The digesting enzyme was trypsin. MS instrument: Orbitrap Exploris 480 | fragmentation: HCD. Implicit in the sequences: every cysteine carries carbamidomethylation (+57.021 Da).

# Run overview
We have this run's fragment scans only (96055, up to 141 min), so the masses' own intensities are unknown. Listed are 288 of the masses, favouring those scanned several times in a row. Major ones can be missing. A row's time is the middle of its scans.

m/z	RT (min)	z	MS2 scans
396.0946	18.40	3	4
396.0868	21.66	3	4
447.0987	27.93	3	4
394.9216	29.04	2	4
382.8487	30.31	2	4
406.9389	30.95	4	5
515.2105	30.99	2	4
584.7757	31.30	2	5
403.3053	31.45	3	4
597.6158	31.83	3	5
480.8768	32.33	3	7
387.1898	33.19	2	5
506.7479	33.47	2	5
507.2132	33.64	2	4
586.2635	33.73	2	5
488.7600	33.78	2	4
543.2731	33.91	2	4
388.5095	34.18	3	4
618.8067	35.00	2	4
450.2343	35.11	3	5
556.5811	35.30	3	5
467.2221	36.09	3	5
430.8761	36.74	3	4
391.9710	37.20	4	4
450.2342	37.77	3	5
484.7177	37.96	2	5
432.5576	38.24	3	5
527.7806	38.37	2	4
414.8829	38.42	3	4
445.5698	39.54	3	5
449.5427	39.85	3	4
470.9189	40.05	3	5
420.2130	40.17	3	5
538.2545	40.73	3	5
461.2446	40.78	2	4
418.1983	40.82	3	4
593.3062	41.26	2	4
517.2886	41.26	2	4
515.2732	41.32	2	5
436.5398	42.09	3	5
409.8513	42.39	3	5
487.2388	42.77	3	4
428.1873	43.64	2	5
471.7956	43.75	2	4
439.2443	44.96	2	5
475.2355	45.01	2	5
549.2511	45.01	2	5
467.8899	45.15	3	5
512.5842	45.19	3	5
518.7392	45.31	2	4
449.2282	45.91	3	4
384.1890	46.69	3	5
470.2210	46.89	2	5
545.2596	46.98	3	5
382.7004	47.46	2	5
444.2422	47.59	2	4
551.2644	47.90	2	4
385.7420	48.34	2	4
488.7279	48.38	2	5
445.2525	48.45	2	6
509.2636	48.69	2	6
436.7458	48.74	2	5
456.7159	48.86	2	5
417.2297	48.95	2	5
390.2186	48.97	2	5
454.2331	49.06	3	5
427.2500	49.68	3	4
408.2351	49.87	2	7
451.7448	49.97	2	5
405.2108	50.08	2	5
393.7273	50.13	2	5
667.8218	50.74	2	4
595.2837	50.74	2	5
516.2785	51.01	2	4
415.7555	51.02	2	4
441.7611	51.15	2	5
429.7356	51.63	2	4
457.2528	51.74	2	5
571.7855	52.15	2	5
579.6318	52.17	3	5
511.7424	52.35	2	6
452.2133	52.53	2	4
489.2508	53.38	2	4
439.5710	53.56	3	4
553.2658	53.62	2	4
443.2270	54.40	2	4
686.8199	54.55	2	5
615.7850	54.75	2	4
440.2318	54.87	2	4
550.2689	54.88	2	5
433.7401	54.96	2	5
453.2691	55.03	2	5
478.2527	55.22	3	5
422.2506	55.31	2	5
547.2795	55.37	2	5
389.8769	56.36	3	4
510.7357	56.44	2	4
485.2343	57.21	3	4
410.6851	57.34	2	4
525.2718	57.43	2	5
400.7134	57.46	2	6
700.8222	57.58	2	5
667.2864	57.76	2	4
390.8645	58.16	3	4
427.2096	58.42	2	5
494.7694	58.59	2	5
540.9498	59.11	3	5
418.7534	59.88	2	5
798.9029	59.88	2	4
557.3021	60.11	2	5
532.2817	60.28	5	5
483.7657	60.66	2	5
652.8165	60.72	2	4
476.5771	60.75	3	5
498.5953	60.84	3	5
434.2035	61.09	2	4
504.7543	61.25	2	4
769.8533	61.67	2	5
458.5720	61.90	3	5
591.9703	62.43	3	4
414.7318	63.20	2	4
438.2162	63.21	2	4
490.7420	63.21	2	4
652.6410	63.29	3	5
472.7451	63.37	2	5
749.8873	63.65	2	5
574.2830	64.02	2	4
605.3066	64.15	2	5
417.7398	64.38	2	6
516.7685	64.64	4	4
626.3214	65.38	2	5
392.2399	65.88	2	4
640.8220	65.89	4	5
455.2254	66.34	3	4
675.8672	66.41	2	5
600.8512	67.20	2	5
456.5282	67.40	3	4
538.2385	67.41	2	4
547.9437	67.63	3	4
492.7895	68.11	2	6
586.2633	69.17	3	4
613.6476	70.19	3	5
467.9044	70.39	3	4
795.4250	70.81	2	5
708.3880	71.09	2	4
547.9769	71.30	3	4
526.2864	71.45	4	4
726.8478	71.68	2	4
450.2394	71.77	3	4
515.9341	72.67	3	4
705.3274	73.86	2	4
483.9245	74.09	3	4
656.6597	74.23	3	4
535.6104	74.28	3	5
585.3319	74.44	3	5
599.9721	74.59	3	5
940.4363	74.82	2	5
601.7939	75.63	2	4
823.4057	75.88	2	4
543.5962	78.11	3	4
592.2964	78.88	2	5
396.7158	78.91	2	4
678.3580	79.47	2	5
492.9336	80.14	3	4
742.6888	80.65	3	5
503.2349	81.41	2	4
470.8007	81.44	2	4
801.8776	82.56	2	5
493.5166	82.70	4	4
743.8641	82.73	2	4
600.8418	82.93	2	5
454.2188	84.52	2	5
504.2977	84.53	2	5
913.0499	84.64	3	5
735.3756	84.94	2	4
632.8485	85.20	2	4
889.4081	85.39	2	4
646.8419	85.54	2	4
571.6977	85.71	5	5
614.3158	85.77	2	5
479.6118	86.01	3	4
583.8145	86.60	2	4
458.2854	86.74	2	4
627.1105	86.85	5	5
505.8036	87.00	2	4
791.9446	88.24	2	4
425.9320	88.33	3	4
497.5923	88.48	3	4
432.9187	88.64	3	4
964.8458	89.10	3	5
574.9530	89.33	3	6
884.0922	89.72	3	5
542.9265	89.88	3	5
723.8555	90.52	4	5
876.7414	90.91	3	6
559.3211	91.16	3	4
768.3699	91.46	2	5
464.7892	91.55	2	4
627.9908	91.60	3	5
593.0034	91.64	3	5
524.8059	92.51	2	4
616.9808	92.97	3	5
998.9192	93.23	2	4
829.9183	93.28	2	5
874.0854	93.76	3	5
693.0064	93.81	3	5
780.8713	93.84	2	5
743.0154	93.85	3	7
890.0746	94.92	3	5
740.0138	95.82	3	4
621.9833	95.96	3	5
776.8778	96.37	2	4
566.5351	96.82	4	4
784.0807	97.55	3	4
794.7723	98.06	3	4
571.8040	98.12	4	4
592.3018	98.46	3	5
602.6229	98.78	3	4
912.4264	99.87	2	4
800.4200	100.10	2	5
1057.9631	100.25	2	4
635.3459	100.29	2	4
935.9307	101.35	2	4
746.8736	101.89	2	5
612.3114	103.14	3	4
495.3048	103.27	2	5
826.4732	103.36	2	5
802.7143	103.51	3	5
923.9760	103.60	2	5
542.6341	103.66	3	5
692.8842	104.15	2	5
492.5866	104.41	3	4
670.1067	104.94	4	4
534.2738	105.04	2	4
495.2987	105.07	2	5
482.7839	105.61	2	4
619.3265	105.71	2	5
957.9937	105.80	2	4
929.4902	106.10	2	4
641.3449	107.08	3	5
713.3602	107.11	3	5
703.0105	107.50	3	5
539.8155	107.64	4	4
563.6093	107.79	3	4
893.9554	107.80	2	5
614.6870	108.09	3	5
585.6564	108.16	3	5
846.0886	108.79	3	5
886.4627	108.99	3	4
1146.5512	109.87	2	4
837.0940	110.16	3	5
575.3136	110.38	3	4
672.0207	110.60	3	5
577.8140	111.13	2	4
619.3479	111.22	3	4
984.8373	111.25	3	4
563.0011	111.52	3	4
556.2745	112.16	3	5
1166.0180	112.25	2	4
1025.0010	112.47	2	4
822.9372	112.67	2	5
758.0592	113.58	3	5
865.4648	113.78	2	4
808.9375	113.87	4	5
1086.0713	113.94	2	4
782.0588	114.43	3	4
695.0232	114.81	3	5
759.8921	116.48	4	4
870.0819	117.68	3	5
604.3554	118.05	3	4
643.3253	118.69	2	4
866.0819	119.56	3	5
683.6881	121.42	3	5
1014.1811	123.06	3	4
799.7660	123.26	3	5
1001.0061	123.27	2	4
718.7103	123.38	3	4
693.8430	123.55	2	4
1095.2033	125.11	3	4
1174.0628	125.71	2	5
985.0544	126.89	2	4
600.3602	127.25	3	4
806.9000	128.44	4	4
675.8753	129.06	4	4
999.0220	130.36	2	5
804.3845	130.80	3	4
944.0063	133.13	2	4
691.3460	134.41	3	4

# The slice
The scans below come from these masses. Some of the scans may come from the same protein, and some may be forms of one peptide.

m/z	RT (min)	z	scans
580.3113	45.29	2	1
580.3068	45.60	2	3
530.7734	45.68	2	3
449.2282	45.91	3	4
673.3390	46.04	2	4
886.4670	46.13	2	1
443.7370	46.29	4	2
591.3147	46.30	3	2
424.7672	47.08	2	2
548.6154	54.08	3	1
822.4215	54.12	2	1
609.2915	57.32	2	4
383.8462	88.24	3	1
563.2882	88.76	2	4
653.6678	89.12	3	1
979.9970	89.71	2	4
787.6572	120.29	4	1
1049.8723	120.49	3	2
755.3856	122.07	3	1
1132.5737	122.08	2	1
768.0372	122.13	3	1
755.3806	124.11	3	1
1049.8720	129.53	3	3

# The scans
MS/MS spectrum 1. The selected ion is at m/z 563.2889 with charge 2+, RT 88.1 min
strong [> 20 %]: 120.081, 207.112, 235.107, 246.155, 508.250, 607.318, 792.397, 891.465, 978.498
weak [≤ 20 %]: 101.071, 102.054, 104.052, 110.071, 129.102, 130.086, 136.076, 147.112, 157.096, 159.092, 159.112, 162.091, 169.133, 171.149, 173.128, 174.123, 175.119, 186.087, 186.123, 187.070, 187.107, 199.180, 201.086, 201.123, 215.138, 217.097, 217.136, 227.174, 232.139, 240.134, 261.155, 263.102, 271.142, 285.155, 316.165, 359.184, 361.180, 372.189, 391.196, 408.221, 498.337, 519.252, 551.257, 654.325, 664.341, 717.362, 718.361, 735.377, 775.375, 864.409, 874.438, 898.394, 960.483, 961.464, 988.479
Peptide call: FSVGQVFDAR
Est. probability: 0.99
Labelled peaks: 175.119 = y1+; 246.155 = y2+; 361.180 = y3+; 508.250 = y4+; 607.318 = y5+; 735.377 = y6+; 792.397 = y7+; 891.465 = y8+; 978.498 = y9+; 235.107 = b2+; 391.196 = b4+; 519.252 = b5+; 717.362 = y6-H2O+; 359.184 = y6-H2O++; 775.375 = y7-NH3+; 874.438 = y8-NH3+; 960.483 = y9-H2O+; 961.464 = y9-NH3+; 217.097 = b2-H2O+; 316.165 = b3-H2O+; 207.112 = a2+; 129.102 = int VG-CO; 157.096 = int VG; 159.112 = int SV-CO; 186.087 = int GQ; 187.070 = int DA; 187.107 = int SV; 263.102 = int FD; 285.155 = int VGQ; 372.189 = int SVGQ; 101.071 = imm(Q); 120.081 = imm(F)

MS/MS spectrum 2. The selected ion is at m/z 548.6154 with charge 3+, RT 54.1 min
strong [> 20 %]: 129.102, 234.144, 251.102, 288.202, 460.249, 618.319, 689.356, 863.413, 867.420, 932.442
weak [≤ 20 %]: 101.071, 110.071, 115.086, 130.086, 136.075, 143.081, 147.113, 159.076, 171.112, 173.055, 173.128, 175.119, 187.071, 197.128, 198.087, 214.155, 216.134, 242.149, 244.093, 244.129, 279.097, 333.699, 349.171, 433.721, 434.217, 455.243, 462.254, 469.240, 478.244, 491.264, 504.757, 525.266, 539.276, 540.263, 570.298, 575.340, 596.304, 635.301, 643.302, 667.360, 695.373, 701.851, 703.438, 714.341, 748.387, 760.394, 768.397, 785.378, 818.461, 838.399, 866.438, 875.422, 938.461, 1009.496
Peptide call: QLGKDAVGDAAASGDLR
Est. probability: 0.99
Labelled peaks: 175.119 = y1+; 288.202 = y2+; 460.249 = y4+; 618.319 = y6+; 689.356 = y7+; 760.394 = y8+; 875.422 = y9+; 932.442 = y10+; 701.851 = y15++; 242.149 = b2+; 478.244 = b10++; 525.266 = b5-NH3+; 596.304 = b6-NH3+; 695.373 = b7-NH3+; 866.438 = b9-H2O+; 867.420 = b9-NH3+; 433.721 = b9-H2O++; 434.217 = b9-NH3++; 938.461 = b10-NH3+; 469.240 = b10-H2O++; 1009.496 = b11-NH3+; 504.757 = b11-H2O++; 101.071 = a1+; 214.155 = a2+; 115.086 = int AA-CO; 143.081 = int AA; 159.076 = int AS; 171.112 = int LG; 173.055 = int GD; 187.071 = int DA; 216.134 = int KD-CO; 244.093 = int GDA; 244.129 = int KD
Probably mixed in: DYDKLIDSK, 2+, precursor 548.78. Ions: 147.113 = y1+; 234.144 = y2+; 279.097 = b2+; 349.171 = y3+; 462.254 = y4+; 575.340 = y5+; 635.301 = b5+; 748.387 = b6+; 818.461 = y7+; 863.413 = b7+

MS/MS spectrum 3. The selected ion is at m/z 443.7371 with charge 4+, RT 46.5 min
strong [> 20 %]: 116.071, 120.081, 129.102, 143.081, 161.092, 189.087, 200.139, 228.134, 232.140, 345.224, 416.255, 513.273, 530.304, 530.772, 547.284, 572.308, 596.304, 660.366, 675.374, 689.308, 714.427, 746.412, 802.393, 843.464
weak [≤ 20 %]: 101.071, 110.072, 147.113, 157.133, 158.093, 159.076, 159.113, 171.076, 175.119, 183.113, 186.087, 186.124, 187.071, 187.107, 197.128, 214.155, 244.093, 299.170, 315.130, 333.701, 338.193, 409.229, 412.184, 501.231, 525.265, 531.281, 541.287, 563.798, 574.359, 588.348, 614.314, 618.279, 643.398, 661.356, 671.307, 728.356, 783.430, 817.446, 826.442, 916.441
Relative to scan 2, the neutral mass is about 128.09 Da heavier. Shifted by that mass: scan 2's y4+ to 588.348 (y5+ here), y6+ to 746.412 (y7+ here), y7+ to 817.446 (y8+ here).
Peptide call: QLGKDAVGDAAASGDLRK
Est. probability: 0.90
Labelled peaks: 147.113 = y1+; 588.348 = y5+; 675.374 = y6+; 338.193 = y6++; 746.412 = y7+; 817.446 = y8+; 409.229 = y8++; 530.772 = y11++; 299.170 = b3+; 129.102 = y1-H2O+; 200.139 = y3-NH3++; 525.265 = b5-NH3+; 596.304 = b6-NH3+; 101.071 = a1+; 214.155 = a2+
Probably mixed in: STGDKEALNAIGR, 3+, precursor 444.57. Ions: 175.119 = y1+; 189.087 = b2+; 232.140 = y2+; 345.224 = y3+; 530.304 = y5+; 689.308 = b7+; 714.427 = y7+; 802.393 = b8+; 843.464 = y8+; 916.441 = b9+

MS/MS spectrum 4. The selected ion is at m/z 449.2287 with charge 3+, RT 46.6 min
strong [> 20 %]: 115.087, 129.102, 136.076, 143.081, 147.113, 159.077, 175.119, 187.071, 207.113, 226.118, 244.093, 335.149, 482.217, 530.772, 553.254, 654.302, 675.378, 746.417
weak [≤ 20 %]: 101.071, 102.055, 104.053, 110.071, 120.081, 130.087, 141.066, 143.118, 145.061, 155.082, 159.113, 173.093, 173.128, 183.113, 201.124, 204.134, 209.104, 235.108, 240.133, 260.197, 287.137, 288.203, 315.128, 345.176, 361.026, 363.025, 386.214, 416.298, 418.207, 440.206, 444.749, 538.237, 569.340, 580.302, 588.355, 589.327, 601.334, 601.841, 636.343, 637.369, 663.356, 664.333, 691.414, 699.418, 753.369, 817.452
Against scan 3, the neutral mass is about 426.26 Da lighter. The peaks in common include that scan's y1+, y6+, y7+, y8+ and y11++.
Peptide call: DAVGDAAASGDLRK
Est. probability: 0.99
Labelled peaks: 147.113 = y1+; 416.298 = y3+; 675.378 = y6+; 746.417 = y7+; 817.452 = y8+; 444.749 = y9++; 530.772 = y11++; 580.302 = y12++; 187.071 = b2+; 129.102 = y1-H2O+; 130.087 = y1-NH3+; 159.077 = a2+; 244.093 = int GDA; 287.137 = int AASG; 315.128 = int GDAA

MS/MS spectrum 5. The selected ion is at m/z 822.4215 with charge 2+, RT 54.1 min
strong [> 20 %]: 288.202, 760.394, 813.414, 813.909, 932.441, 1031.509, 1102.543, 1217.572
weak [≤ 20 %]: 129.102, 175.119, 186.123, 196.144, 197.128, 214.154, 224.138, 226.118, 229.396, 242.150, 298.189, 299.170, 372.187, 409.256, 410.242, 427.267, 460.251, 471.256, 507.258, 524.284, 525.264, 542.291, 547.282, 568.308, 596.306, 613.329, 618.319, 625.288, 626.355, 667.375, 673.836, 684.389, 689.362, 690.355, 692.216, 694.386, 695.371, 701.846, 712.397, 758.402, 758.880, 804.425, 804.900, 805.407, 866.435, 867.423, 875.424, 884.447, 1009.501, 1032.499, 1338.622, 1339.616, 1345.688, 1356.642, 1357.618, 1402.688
Same neutral mass as scan 2, in a different charge state and at about the same time. Recurring here: that scan's y2+, y4+, y6+, y7+, y8+, y9+, y10+ and y15++.
Peptide call: QLGKDAVGDAAASGDLR
Est. probability: 0.99
Labelled peaks: 175.119 = y1+; 288.202 = y2+; 460.251 = y4+; 547.282 = y5+; 618.319 = y6+; 689.362 = y7+; 760.394 = y8+; 875.424 = y9+; 932.441 = y10+; 1031.509 = y11+; 1102.543 = y12+; 1217.572 = y13+; 1402.688 = y15+; 701.846 = y15++; 242.150 = b2+; 299.170 = b3+; 427.267 = b4+; 542.291 = b5+; 613.329 = b6+; 712.397 = b7+; 884.447 = b9+; 1356.642 = b15+; 372.187 = y8-NH3++; 507.258 = y11-H2O++; 224.138 = b2-H2O+; 409.256 = b4-H2O+; 410.242 = b4-NH3+; 524.284 = b5-H2O+; 525.264 = b5-NH3+; 596.306 = b6-NH3+; 694.386 = b7-H2O+; 695.371 = b7-NH3+; 866.435 = b9-H2O+; 867.423 = b9-NH3+; 1009.501 = b11-NH3+; 1338.622 = b15-H2O+; 1339.616 = b15-NH3+; 214.154 = a2+; 813.414 = prec-H2O++; 813.909 = prec-NH3++; 186.123 = int GK

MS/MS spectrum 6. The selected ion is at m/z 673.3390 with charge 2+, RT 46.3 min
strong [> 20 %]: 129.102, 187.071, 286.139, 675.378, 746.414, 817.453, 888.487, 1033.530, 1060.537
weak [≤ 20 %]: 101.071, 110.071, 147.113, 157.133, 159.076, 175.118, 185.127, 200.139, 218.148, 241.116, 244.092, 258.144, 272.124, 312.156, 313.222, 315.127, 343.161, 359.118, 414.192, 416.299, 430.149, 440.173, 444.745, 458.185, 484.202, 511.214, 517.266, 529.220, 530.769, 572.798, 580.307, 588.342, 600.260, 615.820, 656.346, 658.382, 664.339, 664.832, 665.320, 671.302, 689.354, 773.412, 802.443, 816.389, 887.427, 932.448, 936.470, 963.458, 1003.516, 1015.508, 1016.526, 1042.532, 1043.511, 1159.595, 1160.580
Same neutral mass as scan 4, in a different charge state and at about the same time. The peaks in common include scan 4's y1+, y3+, y6+, y7+, y8+, y9++, y11++ and y12++.
Peptide call: DAVGDAAASGDLRK
Est. probability: 0.99
Labelled peaks: 147.113 = y1+; 416.299 = y3+; 588.342 = y5+; 675.378 = y6+; 746.414 = y7+; 817.453 = y8+; 888.487 = y9+; 444.745 = y9++; 1003.516 = y10+; 1060.537 = y11+; 530.769 = y11++; 1159.595 = y12+; 580.307 = y12++; 615.820 = y13++; 187.071 = b2+; 286.139 = b3+; 343.161 = b4+; 458.185 = b5+; 529.220 = b6+; 600.260 = b7+; 671.302 = b8+; 129.102 = y1-H2O+; 1042.532 = y11-H2O+; 1043.511 = y11-NH3+; 440.173 = b5-H2O+; 511.214 = b6-H2O+; 159.076 = a2+; 258.144 = a3+; 664.339 = prec-H2O++; 664.832 = prec-NH3++; 244.092 = int GDA; 272.124 = int VGD; 315.127 = int GDAA
Probably mixed in: LAKPYDQAQLAK, 2+, precursor 673.38. Ions: 185.127 = b2+; 218.148 = y2+; 313.222 = b3+; 773.412 = y7+; 936.470 = y8+; 1033.530 = y9+

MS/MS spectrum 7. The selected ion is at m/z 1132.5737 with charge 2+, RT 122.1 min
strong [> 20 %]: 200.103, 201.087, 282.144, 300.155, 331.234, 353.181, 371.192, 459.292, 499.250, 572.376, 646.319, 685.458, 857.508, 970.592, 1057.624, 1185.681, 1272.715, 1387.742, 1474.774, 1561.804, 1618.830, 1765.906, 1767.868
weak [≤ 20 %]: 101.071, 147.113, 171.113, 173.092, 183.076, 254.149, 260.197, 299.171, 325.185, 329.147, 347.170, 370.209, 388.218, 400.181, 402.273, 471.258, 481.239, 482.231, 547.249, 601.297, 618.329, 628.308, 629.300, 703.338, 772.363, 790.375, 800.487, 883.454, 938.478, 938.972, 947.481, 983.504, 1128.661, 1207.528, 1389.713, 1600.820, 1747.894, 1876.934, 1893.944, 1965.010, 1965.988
Peptide call: EAVAQFGSSDSGASLGDILGAALK
Est. probability: 0.99
Labelled peaks: 147.113 = y1+; 260.197 = y2+; 331.234 = y3+; 402.273 = y4+; 459.292 = y5+; 572.376 = y6+; 685.458 = y7+; 800.487 = y8+; 857.508 = y9+; 970.592 = y10+; 1057.624 = y11+; 1128.661 = y12+; 1185.681 = y13+; 1272.715 = y14+; 1387.742 = y15+; 1474.774 = y16+; 1561.804 = y17+; 1618.830 = y18+; 1765.906 = y19+; 883.454 = y19++; 1893.944 = y20+; 947.481 = y20++; 201.087 = b2+; 300.155 = b3+; 371.192 = b4+; 499.250 = b5+; 646.319 = b6+; 703.338 = b7+; 790.375 = b8+; 1207.528 = b13+; 1600.820 = y18-H2O+; 1747.894 = y19-H2O+; 1876.934 = y20-NH3+; 938.478 = y20-H2O++; 938.972 = y20-NH3++; 183.076 = b2-H2O+; 282.144 = b3-H2O+; 353.181 = b4-H2O+; 481.239 = b5-H2O+; 628.308 = b6-H2O+; 772.363 = b8-H2O+; 173.092 = a2+; 471.258 = a5+; 171.113 = int AV; 200.103 = int AQ; 299.171 = int VAQ; 347.170 = int AQF; 370.209 = int AVAQ; 101.071 = imm(Q)

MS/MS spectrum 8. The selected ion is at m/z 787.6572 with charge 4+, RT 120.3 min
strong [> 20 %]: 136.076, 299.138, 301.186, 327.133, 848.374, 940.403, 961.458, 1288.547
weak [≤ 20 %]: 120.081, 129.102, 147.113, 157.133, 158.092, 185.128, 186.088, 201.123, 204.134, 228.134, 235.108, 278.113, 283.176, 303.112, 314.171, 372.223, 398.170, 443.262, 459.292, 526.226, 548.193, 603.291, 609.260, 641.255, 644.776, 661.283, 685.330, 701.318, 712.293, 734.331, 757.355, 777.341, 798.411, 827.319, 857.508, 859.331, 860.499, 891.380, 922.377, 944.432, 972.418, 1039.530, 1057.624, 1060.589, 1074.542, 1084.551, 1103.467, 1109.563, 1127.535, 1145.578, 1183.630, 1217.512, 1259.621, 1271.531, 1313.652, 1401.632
Against scan 7, the neutral mass is about 883.47 Da heavier. Shared peaks include that scan's y1+, y5+, y9+ and y11+. Shifted by that mass: scan 7's b2+ to 1084.551 (b10+ here).
Peptide call: ALEIAEEKEAVAQFGSSDSGASLGDILGAALK
Est. probability: 0.90
Labelled peaks: 147.113 = y1+; 459.292 = y5+; 857.508 = y9+; 1057.624 = y11+; 185.128 = b2+; 314.171 = b3+; 1084.551 = b10+; 129.102 = y1-H2O+; 157.133 = a2+; 120.081 = imm(F)
Probably mixed in: YYAGADADLYNAILNMCAAPGK, 3+, precursor 788.03. Ions: 204.134 = y2+; 301.186 = y3+; 327.133 = b2+; 372.223 = y4+; 398.170 = b3+; 443.262 = y5+; 526.226 = b5+; 603.291 = y6+; 641.255 = b6+; 712.293 = b7+; 734.331 = y7+; 827.319 = b8+; 848.374 = y8+; 940.403 = b9+; 961.458 = y9+; 1074.542 = y10+; 1103.467 = b10+; 1145.578 = y11+; 1217.512 = b11+; 1259.621 = y12+; 1288.547 = b12+; 1401.632 = b13+

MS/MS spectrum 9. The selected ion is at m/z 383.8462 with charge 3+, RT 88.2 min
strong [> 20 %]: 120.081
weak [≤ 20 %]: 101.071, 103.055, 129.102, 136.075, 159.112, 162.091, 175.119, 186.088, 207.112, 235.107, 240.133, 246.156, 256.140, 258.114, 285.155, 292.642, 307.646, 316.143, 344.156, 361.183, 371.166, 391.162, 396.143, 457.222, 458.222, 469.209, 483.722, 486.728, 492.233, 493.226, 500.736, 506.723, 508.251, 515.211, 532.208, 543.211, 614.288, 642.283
Peptide call: unidentified

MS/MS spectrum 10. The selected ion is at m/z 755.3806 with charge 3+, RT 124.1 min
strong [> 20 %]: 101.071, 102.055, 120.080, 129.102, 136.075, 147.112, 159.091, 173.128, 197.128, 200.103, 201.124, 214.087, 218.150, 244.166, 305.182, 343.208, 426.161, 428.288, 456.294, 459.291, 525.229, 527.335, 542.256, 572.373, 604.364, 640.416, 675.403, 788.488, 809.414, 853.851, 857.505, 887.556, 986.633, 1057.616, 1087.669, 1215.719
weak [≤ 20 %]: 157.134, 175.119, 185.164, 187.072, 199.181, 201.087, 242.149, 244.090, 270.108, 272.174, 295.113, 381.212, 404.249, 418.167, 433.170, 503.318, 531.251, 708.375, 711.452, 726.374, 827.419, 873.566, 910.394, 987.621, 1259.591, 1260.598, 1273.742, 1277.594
The same neutral mass as scan 7, at another charge, but 2 min later. The peaks in common include that scan's b2+, y1+, y5+, y6+, y9+ and y11+.
Peptide call: EAVAQFGSSDSGASLGDILGAALK
Est. probability: 0.90
Labelled peaks: 147.112 = y1+; 459.291 = y5+; 572.373 = y6+; 857.505 = y9+; 1057.616 = y11+; 201.087 = b2+; 129.102 = y1-H2O+; 102.055 = a1+; 101.071 = imm(Q); 120.080 = imm(F)
Probably mixed in: QADGAVLATYGETVVLATVVSAK, 3+, precursor 755.08. Ions: 200.103 = b2+; 218.150 = y2+; 305.182 = y3+; 404.249 = y4+; 503.318 = y5+; 542.256 = b6+; 604.364 = y6+; 675.403 = y7+; 726.374 = b8+; 788.488 = y8+; 827.419 = b9+; 887.556 = y9+; 1087.669 = y11+; 1277.594 = b13+

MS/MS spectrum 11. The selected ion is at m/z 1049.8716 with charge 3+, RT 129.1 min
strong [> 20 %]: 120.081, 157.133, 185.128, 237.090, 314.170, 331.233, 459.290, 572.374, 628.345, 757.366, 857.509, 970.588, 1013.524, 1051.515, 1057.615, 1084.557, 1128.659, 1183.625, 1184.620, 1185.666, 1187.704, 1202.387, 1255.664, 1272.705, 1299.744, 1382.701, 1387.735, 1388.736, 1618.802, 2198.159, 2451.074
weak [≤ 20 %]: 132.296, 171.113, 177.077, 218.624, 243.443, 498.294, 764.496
The same neutral mass as scan 8, at another charge, but 9 min later. The peaks in common include scan 8's b2+, b3+, b10+, y5+, y9+ and y11+.
Peptide call: ALEIAEEKEAVAQFGSSDSGASLGDILGAALK
Est. probability: 0.99
Labelled peaks: 331.233 = y3+; 459.290 = y5+; 572.374 = y6+; 857.509 = y9+; 970.588 = y10+; 1057.615 = y11+; 1128.659 = y12+; 1185.666 = y13+; 1272.705 = y14+; 1387.735 = y15+; 1618.802 = y18+; 185.128 = b2+; 314.170 = b3+; 498.294 = b5+; 1013.524 = b9+; 1084.557 = b10+; 1183.625 = b11+; 1382.701 = b13+; 628.345 = y14-NH3++; 157.133 = a2+; 171.113 = int AV; 120.081 = imm(F); 1184.620 = b11+ isotope; 1388.736 = y15+ isotope

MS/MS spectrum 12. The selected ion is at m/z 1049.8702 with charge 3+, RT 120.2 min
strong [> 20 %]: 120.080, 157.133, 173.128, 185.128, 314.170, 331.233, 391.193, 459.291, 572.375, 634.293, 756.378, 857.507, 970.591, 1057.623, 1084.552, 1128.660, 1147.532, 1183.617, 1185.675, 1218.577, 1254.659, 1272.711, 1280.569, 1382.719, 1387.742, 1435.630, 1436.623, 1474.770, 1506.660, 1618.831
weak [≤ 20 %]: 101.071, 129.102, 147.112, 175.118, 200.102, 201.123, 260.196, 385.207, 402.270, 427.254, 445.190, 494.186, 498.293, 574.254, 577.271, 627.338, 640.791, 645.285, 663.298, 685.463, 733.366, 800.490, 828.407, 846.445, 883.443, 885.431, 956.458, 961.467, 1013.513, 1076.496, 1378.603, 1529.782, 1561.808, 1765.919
The same precursor as scan 11, but 9 min earlier. Shared peaks include that scan's y9+, y10+, y11+, y12+, y13+, y14+, y15+ and y18+.
Peptide call: ALEIAEEKEAVAQFGSSDSGASLGDILGAALK
Est. probability: 0.99
Labelled peaks: 147.112 = y1+; 260.196 = y2+; 331.233 = y3+; 402.270 = y4+; 459.291 = y5+; 572.375 = y6+; 685.463 = y7+; 800.490 = y8+; 857.507 = y9+; 970.591 = y10+; 1057.623 = y11+; 1128.660 = y12+; 1185.675 = y13+; 1272.711 = y14+; 1387.742 = y15+; 1474.770 = y16+; 1561.808 = y17+; 1618.831 = y18+; 883.443 = y19++; 185.128 = b2+; 314.170 = b3+; 427.254 = b4+; 498.293 = b5+; 627.338 = b6+; 756.378 = b7+; 1013.513 = b9+; 1084.552 = b10+; 1183.617 = b11+; 1254.659 = b12+; 1382.719 = b13+; 1529.782 = b14+; 129.102 = y1-H2O+; 828.407 = b16-H2O++; 157.133 = a2+; 200.102 = int AQ; 101.071 = imm(Q); 120.080 = imm(F)
Probably mixed in: SIEDFAGCAADDLVGWSER, 2+, precursor 1049.46. Ions: 175.118 = y1+; 201.123 = b2+; 391.193 = y3+; 445.190 = b4+; 577.271 = y4+; 634.293 = y5+; 663.298 = b6+; 733.366 = y6+; 846.445 = y7+; 961.467 = y8+; 1076.496 = y9+; 1147.532 = y10+; 1218.577 = y11+; 1378.603 = y12+; 1435.630 = y13+; 1506.660 = y14+

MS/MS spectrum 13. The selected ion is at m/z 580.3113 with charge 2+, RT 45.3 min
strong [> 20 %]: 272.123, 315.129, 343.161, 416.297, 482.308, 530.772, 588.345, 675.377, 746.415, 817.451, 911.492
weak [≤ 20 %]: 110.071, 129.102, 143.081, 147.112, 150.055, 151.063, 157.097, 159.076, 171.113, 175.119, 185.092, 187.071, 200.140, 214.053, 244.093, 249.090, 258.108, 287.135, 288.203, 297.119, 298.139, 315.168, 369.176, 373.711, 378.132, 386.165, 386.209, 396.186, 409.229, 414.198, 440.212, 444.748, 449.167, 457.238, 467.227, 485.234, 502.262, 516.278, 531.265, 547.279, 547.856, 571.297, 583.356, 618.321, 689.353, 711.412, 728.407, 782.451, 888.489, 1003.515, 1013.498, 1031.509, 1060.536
Compared with scan 6, this peptide measures about 186.06 Da lighter. Shared peaks include that scan's y6+, y7+, y8+, y9+, y9++, y10+, y11+ and y11++. Shifted by that mass: scan 6's b5+ to 272.123 (b3+ here), b6+ to 343.161 (b4+ here), b7+ to 414.198 (b5+ here), b8+ to 485.234 (b6+ here).
Peptide call: VGDAAASGDLRK
Est. probability: 0.90
Labelled peaks: 147.112 = y1+; 416.297 = y3+; 588.345 = y5+; 675.377 = y6+; 746.415 = y7+; 373.711 = y7++; 817.451 = y8+; 409.229 = y8++; 888.489 = y9+; 444.748 = y9++; 1003.515 = y10+; 502.262 = y10++; 1060.536 = y11+; 530.772 = y11++; 157.097 = b2+; 272.123 = b3+; 343.161 = b4+; 414.198 = b5+; 485.234 = b6+; 1013.498 = b11+; 728.407 = y7-H2O+; 396.186 = b5-H2O+; 467.227 = b6-H2O+; 129.102 = a2+; 315.168 = a4+; 457.238 = a6+; 571.297 = prec-H2O++; 143.081 = int AA; 159.076 = int AS; 187.071 = int DA; 244.093 = int GDA; 258.108 = int DAA; 287.135 = int AASG; 315.129 = int GDAA

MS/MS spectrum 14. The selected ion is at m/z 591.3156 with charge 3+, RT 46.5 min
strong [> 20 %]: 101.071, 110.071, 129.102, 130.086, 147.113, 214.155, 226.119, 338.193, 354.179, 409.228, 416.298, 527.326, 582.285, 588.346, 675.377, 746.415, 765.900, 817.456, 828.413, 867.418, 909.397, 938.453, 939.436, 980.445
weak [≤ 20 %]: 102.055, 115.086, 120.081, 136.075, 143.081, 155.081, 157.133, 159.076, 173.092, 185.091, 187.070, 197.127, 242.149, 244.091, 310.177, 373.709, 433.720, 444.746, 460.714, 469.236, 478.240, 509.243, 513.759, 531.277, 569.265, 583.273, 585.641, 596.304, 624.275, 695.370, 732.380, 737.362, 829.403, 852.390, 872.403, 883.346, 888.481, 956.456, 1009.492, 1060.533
The same neutral mass as scan 3, in a different charge state and at about the same time. Recurring here: scan 3's y1+, y5+, y6+, y6++, y7+, y8+ and y8++.
Peptide call: QLGKDAVGDAAASGDLRK
Est. probability: 0.99
Labelled peaks: 147.113 = y1+; 416.298 = y3+; 588.346 = y5+; 675.377 = y6+; 338.193 = y6++; 746.415 = y7+; 373.709 = y7++; 817.456 = y8+; 409.228 = y8++; 888.481 = y9+; 444.746 = y9++; 1060.533 = y11+; 765.900 = y16++; 242.149 = b2+; 478.240 = b10++; 513.759 = b11++; 129.102 = y1-H2O+; 130.086 = y1-NH3+; 596.304 = b6-NH3+; 695.370 = b7-NH3+; 867.418 = b9-NH3+; 433.720 = b9-H2O++; 938.453 = b10-NH3+; 469.236 = b10-H2O++; 1009.492 = b11-NH3+; 101.071 = a1+; 214.155 = a2+; 585.641 = prec-NH3+++; 115.086 = int AA-CO; 143.081 = int AA; 159.076 = int AS; 187.070 = int DA; 244.091 = int GDA

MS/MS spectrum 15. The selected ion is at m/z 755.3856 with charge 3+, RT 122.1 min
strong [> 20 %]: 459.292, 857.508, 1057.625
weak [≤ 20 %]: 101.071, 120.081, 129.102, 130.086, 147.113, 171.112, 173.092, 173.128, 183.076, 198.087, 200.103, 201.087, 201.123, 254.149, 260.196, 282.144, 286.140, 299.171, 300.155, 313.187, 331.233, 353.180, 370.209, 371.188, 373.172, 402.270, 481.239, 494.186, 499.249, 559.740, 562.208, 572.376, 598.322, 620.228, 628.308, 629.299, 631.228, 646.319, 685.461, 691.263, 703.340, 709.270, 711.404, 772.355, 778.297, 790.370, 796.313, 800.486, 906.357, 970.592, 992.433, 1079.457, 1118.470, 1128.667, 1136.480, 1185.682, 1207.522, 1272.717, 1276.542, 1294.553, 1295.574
The same neutral mass as scan 7, in a different charge state and at about the same time. Recurring here: scan 7's y7+, y8+, y9+, y10+, y11+, y12+, y13+ and y14+.
Peptide call: EAVAQFGSSDSGASLGDILGAALK
Est. probability: 0.99
Labelled peaks: 147.113 = y1+; 260.196 = y2+; 331.233 = y3+; 402.270 = y4+; 459.292 = y5+; 572.376 = y6+; 685.461 = y7+; 800.486 = y8+; 857.508 = y9+; 970.592 = y10+; 1057.625 = y11+; 1128.667 = y12+; 1185.682 = y13+; 1272.717 = y14+; 201.087 = b2+; 300.155 = b3+; 371.188 = b4+; 499.249 = b5+; 646.319 = b6+; 703.340 = b7+; 790.370 = b8+; 992.433 = b10+; 1079.457 = b11+; 1136.480 = b12+; 1207.522 = b13+; 1294.553 = b14+; 129.102 = y1-H2O+; 130.086 = y1-NH3+; 183.076 = b2-H2O+; 282.144 = b3-H2O+; 353.180 = b4-H2O+; 481.239 = b5-H2O+; 628.308 = b6-H2O+; 772.355 = b8-H2O+; 1118.470 = b12-H2O+; 1276.542 = b14-H2O+; 173.092 = a2+; 171.112 = int AV; 173.128 = int SL-CO; 200.103 = int AQ; 201.123 = int SL; 286.140 = int LGD; 299.171 = int VAQ; 313.187 = int LGAA; 370.209 = int AVAQ; 373.172 = int SLGD; 101.071 = imm(Q); 120.081 = imm(F)

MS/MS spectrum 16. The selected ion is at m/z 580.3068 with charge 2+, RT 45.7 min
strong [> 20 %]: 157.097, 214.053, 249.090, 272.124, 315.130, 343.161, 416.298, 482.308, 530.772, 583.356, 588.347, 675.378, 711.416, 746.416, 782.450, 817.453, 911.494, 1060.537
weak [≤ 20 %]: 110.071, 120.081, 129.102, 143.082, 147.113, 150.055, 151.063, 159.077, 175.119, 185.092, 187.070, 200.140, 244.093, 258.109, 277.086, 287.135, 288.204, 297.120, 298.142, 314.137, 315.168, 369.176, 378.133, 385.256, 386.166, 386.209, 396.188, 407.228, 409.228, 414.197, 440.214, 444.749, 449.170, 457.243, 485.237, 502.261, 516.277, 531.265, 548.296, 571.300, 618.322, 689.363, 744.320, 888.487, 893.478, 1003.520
The same precursor as scan 13 and at about the same time. The peaks in common include that scan's y8+, y8++, y9+, y9++, y10+, y10++, y11+ and y11++.
Peptide call: VGDAAASGDLRK
Est. probability: 0.99
Labelled peaks: 147.113 = y1+; 416.298 = y3+; 588.347 = y5+; 675.378 = y6+; 746.416 = y7+; 817.453 = y8+; 409.228 = y8++; 888.487 = y9+; 444.749 = y9++; 1003.520 = y10+; 502.261 = y10++; 1060.537 = y11+; 530.772 = y11++; 157.097 = b2+; 272.124 = b3+; 343.161 = b4+; 414.197 = b5+; 485.237 = b6+; 744.320 = b9+; 396.188 = b5-H2O+; 129.102 = a2+; 315.168 = a4+; 457.243 = a6+; 571.300 = prec-H2O++; 143.082 = int AA; 159.077 = int AS; 187.070 = int DA; 244.093 = int GDA; 258.109 = int DAA; 287.135 = int AASG; 315.130 = int GDAA

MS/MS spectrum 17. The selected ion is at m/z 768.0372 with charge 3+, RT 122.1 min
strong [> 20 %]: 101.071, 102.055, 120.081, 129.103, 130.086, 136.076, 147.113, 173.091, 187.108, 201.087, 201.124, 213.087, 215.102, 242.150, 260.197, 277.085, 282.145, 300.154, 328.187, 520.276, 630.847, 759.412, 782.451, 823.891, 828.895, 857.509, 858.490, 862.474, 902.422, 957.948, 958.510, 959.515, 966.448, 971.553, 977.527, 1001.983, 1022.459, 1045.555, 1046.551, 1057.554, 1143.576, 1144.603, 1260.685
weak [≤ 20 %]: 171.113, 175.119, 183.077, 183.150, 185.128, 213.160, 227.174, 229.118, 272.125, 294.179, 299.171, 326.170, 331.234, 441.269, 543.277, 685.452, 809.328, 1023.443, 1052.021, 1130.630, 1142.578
Peptide call: EAVAQFGSSDSGASLGDILGAALK, carrying a potassium ion in place of a proton (+37.956 Da) at an undetermined site
Est. probability: 0.40
Runners-up: none of these (confidence 0.60)
Labelled peaks: 147.113 = y1+; 260.197 = y2+; 331.234 = y3+; 685.452 = y7+; 857.509 = y9+; 828.895 = y18++; 902.422 = y19++; 966.448 = y20++; 1001.983 = y21++; 201.087 = b2+; 300.154 = b3+; 129.103 = y1-H2O+; 130.086 = y1-NH3+; 957.948 = y20-NH3++; 183.077 = b2-H2O+; 282.145 = b3-H2O+; 102.055 = a1+; 173.091 = a2+; 242.150 = int AVA; 299.171 = int VAQ; 101.071 = imm(Q); 120.081 = imm(F)

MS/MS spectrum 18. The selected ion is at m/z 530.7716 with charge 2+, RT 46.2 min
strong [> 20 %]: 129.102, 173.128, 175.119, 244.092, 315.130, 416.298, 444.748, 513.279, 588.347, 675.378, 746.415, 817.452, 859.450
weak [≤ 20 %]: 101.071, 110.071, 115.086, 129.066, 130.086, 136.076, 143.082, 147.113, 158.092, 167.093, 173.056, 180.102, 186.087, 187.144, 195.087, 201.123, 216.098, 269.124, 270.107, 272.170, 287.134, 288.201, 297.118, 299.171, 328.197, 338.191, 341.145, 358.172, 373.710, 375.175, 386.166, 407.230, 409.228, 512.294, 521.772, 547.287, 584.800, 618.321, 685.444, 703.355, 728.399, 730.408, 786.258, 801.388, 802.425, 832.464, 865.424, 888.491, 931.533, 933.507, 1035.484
Compared with scan 16, the neutral mass is about 99.07 Da lighter. Shared peaks include scan 16's y3+, y5+, y6+, y7+, y8+, y8++, y9+ and y9++. Shifted by that mass: that scan's b3+ to 173.056 (b2+ here), b4+ to 244.092 (b3+ here), b5+ to 315.130 (b4+ here), b6+ to 386.166 (b5+ here).
Peptide call: GDAAASGDLRK
Est. probability: 0.99
Labelled peaks: 147.113 = y1+; 416.298 = y3+; 588.347 = y5+; 675.378 = y6+; 338.191 = y6++; 746.415 = y7+; 373.710 = y7++; 817.452 = y8+; 409.228 = y8++; 888.491 = y9+; 444.748 = y9++; 173.056 = b2+; 244.092 = b3+; 315.130 = b4+; 386.166 = b5+; 129.102 = y1-H2O+; 130.086 = y1-NH3+; 728.399 = y7-H2O+; 297.118 = b4-H2O+; 216.098 = a3+; 287.134 = a4+; 358.172 = a5+; 521.772 = prec-H2O++; 115.086 = int AA-CO; 143.082 = int AA

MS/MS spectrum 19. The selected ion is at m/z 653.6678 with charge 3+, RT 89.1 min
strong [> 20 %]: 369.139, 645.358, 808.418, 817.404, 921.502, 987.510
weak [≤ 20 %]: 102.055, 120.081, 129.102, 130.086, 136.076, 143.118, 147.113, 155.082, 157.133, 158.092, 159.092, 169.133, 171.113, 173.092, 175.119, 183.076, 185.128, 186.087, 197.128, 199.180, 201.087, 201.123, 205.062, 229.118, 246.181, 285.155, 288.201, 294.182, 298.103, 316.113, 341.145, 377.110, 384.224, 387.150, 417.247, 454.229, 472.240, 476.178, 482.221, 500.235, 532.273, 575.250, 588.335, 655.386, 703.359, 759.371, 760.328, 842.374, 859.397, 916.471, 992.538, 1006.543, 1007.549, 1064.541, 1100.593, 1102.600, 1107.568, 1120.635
Peptide call: NAVVSCEVIAVNDGGVEVK
Est. probability: 0.99
Labelled peaks: 147.113 = y1+; 246.181 = y2+; 588.335 = y6+; 703.359 = y7+; 817.404 = y8+; 916.471 = y9+; 987.510 = y10+; 1100.593 = y11+; 186.087 = b2+; 285.155 = b3+; 384.224 = b4+; 760.328 = b7+; 859.397 = b8+; 129.102 = y1-H2O+; 130.086 = y1-NH3+; 454.229 = b5-NH3+; 842.374 = b8-NH3+; 158.092 = a2+; 377.110 = int SCE; 476.178 = int VSCE; 102.055 = imm(E)
Probably mixed in: EADAIYLDEIR, 2+, precursor 654.33. Ions: 175.119 = y1+; 201.087 = b2+; 288.201 = y2+; 316.113 = b3+; 387.150 = b4+; 417.247 = y3+; 500.235 = b5+; 532.273 = y4+; 645.358 = y5+; 808.418 = y6+; 921.502 = y7+; 992.538 = y8+; 1107.568 = y9+

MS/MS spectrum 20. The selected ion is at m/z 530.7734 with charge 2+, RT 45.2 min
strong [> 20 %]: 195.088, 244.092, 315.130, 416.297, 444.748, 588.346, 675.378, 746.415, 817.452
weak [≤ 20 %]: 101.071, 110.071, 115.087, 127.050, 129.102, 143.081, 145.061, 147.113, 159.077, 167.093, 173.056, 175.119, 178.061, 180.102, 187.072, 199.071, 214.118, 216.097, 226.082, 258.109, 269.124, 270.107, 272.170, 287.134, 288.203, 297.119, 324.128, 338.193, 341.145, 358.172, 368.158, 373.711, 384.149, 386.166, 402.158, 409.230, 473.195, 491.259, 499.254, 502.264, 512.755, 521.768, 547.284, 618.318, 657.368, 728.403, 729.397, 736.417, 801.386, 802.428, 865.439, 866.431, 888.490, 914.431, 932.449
Same precursor as scan 18. Shared peaks include that scan's y6+, y6++, y7+, y7++, y8+, y8++, y9+ and y9++.
Peptide call: GDAAASGDLRK
Est. probability: 0.99
Labelled peaks: 147.113 = y1+; 416.297 = y3+; 588.346 = y5+; 675.378 = y6+; 338.193 = y6++; 746.415 = y7+; 373.711 = y7++; 817.452 = y8+; 409.230 = y8++; 888.490 = y9+; 444.748 = y9++; 502.264 = y10++; 173.056 = b2+; 244.092 = b3+; 315.130 = b4+; 386.166 = b5+; 473.195 = b6+; 914.431 = b10+; 129.102 = y1-H2O+; 657.368 = y6-H2O+; 728.403 = y7-H2O+; 226.082 = b3-H2O+; 297.119 = b4-H2O+; 368.158 = b5-H2O+; 145.061 = a2+; 216.097 = a3+; 287.134 = a4+; 358.172 = a5+; 521.768 = prec-H2O++; 115.087 = int AA-CO; 143.081 = int AA; 159.077 = int AS; 187.072 = int DA; 214.118 = int AAA; 258.109 = int DAA

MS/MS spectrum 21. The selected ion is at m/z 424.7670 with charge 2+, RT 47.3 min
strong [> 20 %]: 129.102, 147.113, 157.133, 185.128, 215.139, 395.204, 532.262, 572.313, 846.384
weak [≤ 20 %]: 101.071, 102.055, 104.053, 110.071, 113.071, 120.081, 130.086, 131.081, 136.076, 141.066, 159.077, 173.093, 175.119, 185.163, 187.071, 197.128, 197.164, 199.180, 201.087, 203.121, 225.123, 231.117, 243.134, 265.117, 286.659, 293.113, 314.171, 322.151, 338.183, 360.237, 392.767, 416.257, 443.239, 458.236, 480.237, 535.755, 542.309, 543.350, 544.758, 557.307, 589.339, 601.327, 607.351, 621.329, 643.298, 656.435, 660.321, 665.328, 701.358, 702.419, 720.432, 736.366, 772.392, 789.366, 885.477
Peptide call: KIM(ox)LSIK
Est. probability: 0.95
Labelled peaks: 147.113 = y1+; 607.351 = y5+; 720.432 = y6+; 589.339 = b5+; 702.419 = b6+; 129.102 = y1-H2O+; 130.086 = y1-NH3+; 543.350 = y5-CH4SO+; 656.435 = y6-CH4SO+; 572.313 = b5-NH3+; 286.659 = b5-NH3++; 392.767 = prec-CH4SO++; 416.257 = prec-NH3++; 104.053 = imm(M)
Probably mixed in: ALELGEQHGYR, 3+, precursor 424.88. Ions: 175.119 = y1+; 185.128 = b2+; 314.171 = b3+; 338.183 = y2+; 395.204 = y3+; 532.262 = y4+; 660.321 = y5+; 789.366 = y6+; 846.384 = y7+

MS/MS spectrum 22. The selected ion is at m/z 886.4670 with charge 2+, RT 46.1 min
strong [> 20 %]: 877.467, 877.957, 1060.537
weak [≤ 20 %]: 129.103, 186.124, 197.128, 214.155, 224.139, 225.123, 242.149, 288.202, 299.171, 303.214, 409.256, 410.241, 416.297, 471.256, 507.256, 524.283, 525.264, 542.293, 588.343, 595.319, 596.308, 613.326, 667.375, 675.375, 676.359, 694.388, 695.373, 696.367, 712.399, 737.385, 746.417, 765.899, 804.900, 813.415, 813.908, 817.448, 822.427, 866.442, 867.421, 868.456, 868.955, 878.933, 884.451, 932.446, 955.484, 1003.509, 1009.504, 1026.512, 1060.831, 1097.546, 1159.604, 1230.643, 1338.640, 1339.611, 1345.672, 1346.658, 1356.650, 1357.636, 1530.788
Same neutral mass as scan 3, at another charge and at about the same time. Recurring here: that scan's b3+, y5+, y6+, y7+ and y8+.
Peptide call: QLGKDAVGDAAASGDLRK
Est. probability: 0.99
Labelled peaks: 303.214 = y2+; 416.297 = y3+; 588.343 = y5+; 675.375 = y6+; 746.417 = y7+; 817.448 = y8+; 1003.509 = y10+; 1060.537 = y11+; 1159.604 = y12+; 1230.643 = y13+; 1345.672 = y14+; 737.385 = y15++; 1530.788 = y16+; 765.899 = y16++; 822.427 = y17++; 242.149 = b2+; 299.171 = b3+; 542.293 = b5+; 613.326 = b6+; 712.399 = b7+; 884.451 = b9+; 955.484 = b10+; 1026.512 = b11+; 1097.546 = b12+; 1356.650 = b15+; 813.415 = b17++; 129.103 = y1-H2O+; 224.139 = b2-H2O+; 225.123 = b2-NH3+; 409.256 = b4-H2O+; 410.241 = b4-NH3+; 524.283 = b5-H2O+; 525.264 = b5-NH3+; 595.319 = b6-H2O+; 596.308 = b6-NH3+; 694.388 = b7-H2O+; 695.373 = b7-NH3+; 866.442 = b9-H2O+; 867.421 = b9-NH3+; 1009.504 = b11-NH3+; 1338.640 = b15-H2O+; 1339.611 = b15-NH3+; 804.900 = b17-NH3++; 214.155 = a2+; 877.467 = prec-H2O++; 877.957 = prec-NH3++; 186.124 = int GK

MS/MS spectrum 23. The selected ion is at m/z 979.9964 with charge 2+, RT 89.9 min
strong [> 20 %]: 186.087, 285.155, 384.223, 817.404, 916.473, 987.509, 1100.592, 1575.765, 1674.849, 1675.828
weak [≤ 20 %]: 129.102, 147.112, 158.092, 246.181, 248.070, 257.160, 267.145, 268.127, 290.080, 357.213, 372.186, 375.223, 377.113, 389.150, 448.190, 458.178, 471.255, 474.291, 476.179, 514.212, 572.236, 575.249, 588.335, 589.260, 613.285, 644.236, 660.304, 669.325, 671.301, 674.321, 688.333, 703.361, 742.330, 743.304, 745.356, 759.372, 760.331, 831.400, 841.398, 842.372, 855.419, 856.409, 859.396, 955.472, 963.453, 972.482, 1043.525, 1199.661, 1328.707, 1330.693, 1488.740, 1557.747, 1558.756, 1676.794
Same neutral mass as scan 19, in a different charge state. Recurring here: scan 19's y1+, y2+, y6+, y7+, y8+, y9+, y10+ and y11+.
Peptide call: NAVVSCEVIAVNDGGVEVK
Est. probability: 0.99
Labelled peaks: 147.112 = y1+; 246.181 = y2+; 375.223 = y3+; 474.291 = y4+; 588.335 = y6+; 703.361 = y7+; 817.404 = y8+; 916.473 = y9+; 987.509 = y10+; 1100.592 = y11+; 1199.661 = y12+; 1328.707 = y13+; 1488.740 = y14+; 1575.765 = y15+; 186.087 = b2+; 285.155 = b3+; 384.223 = b4+; 471.255 = b5+; 760.331 = b7+; 859.396 = b8+; 972.482 = b9+; 1043.525 = b10+; 129.102 = y1-H2O+; 357.213 = y3-H2O+; 1557.747 = y15-H2O+; 267.145 = b3-H2O+; 268.127 = b3-NH3+; 743.304 = b7-NH3+; 842.372 = b8-NH3+; 158.092 = a2+; 257.160 = a3+; 831.400 = a8+; 248.070 = int SC; 290.080 = int CE; 377.113 = int SCE; 389.150 = int CEV; 476.179 = int VSCE; 1558.756 = y15-H2O+ isotope

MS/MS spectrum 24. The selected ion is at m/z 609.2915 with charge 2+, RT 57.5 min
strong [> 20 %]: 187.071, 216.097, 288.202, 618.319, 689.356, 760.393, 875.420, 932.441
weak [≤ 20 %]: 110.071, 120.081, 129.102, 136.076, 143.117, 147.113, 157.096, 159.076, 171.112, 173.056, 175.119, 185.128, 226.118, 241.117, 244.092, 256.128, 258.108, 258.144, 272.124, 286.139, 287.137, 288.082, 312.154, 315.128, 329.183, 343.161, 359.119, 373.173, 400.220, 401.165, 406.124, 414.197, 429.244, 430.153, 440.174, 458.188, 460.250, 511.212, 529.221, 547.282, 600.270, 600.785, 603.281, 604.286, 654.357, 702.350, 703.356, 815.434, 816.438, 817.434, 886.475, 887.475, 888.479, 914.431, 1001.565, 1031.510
Relative to scan 6, the neutral mass is about 128.10 Da lighter. Shared peaks include scan 6's b2+, b3+, b4+, b5+ and b6+. Moved by the same mass: scan 6's y3+ to 288.202 (y2+ here), y5+ to 460.250 (y4+ here), y6+ to 547.282 (y5+ here), y7+ to 618.319 (y6+ here), y8+ to 689.356 (y7+ here).
Peptide call: DAVGDAAASGDLR
Est. probability: 0.99
Labelled peaks: 175.119 = y1+; 288.202 = y2+; 460.250 = y4+; 547.282 = y5+; 618.319 = y6+; 689.356 = y7+; 760.393 = y8+; 875.420 = y9+; 932.441 = y10+; 1031.510 = y11+; 187.071 = b2+; 286.139 = b3+; 343.161 = b4+; 458.188 = b5+; 529.221 = b6+; 914.431 = y10-H2O+; 440.174 = b5-H2O+; 511.212 = b6-H2O+; 159.076 = a2+; 258.144 = a3+; 129.102 = int VG-CO; 143.117 = int AV-CO; 157.096 = int VG; 171.112 = int AV; 173.056 = int GD; 244.092 = int GDA; 258.108 = int DAA; 272.124 = int VGD; 287.137 = int AASG; 315.128 = int GDAA; 373.173 = int SGDL
Probably mixed in: TNIALVENNAR, 2+, precursor 607.83. Ions: 216.097 = b2+; 329.183 = b3+; 400.220 = b4+; 603.281 = y5+; 702.350 = y6+; 815.434 = y7+; 886.475 = y8+

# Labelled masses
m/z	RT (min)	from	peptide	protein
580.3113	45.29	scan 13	VGDAAASGDLRK	rpsA
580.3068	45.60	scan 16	VGDAAASGDLRK	rpsA
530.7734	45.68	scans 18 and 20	GDAAASGDLRK	rpsA
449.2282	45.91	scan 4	DAVGDAAASGDLRK	rpsA
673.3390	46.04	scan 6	DAVGDAAASGDLRK	rpsA
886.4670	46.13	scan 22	QLGKDAVGDAAASGDLRK	rpsA
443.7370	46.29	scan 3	QLGKDAVGDAAASGDLRK	rpsA
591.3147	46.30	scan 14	QLGKDAVGDAAASGDLRK	rpsA
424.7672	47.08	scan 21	KIM(ox)LSIK	rpsA
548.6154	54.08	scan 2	QLGKDAVGDAAASGDLR	rpsA
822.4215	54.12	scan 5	QLGKDAVGDAAASGDLR	rpsA
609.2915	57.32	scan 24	DAVGDAAASGDLR	rpsA
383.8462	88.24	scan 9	no label	-
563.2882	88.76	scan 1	FSVGQVFDAR	rpsA
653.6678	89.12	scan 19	NAVVSCEVIAVNDGGVEVK	rpsA
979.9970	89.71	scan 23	NAVVSCEVIAVNDGGVEVK	rpsA
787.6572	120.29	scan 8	ALEIAEEKEAVAQFGSSDSGASLGDILGAALK	rpsA
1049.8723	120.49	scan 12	ALEIAEEKEAVAQFGSSDSGASLGDILGAALK	rpsA
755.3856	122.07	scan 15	EAVAQFGSSDSGASLGDILGAALK	rpsA
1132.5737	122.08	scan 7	EAVAQFGSSDSGASLGDILGAALK	rpsA
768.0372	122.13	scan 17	EAVAQFGSSDSGASLGDILGAALK with a potassium ion in place of a proton (+37.956 Da); the site is not settled (only a guess)	rpsA, if the peptide is right
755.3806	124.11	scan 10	EAVAQFGSSDSGASLGDILGAALK	rpsA
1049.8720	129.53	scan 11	ALEIAEEKEAVAQFGSSDSGASLGDILGAALK	rpsA

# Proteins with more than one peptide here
- Scans 1, 2, 3, 4, 5, 6, 7, 8, 10, 11, 12, 13, 14, 15, 16, 18, 19, 20, 21, 22, 23 and 24: 11 peptides of 30S ribosomal protein S1 (rpsA, Q1MN58, Rhizobium johnstonii). These scans cover residues 441-477, 505-514 and 524-562 of its 567 residues. Scan 17 may belong here too.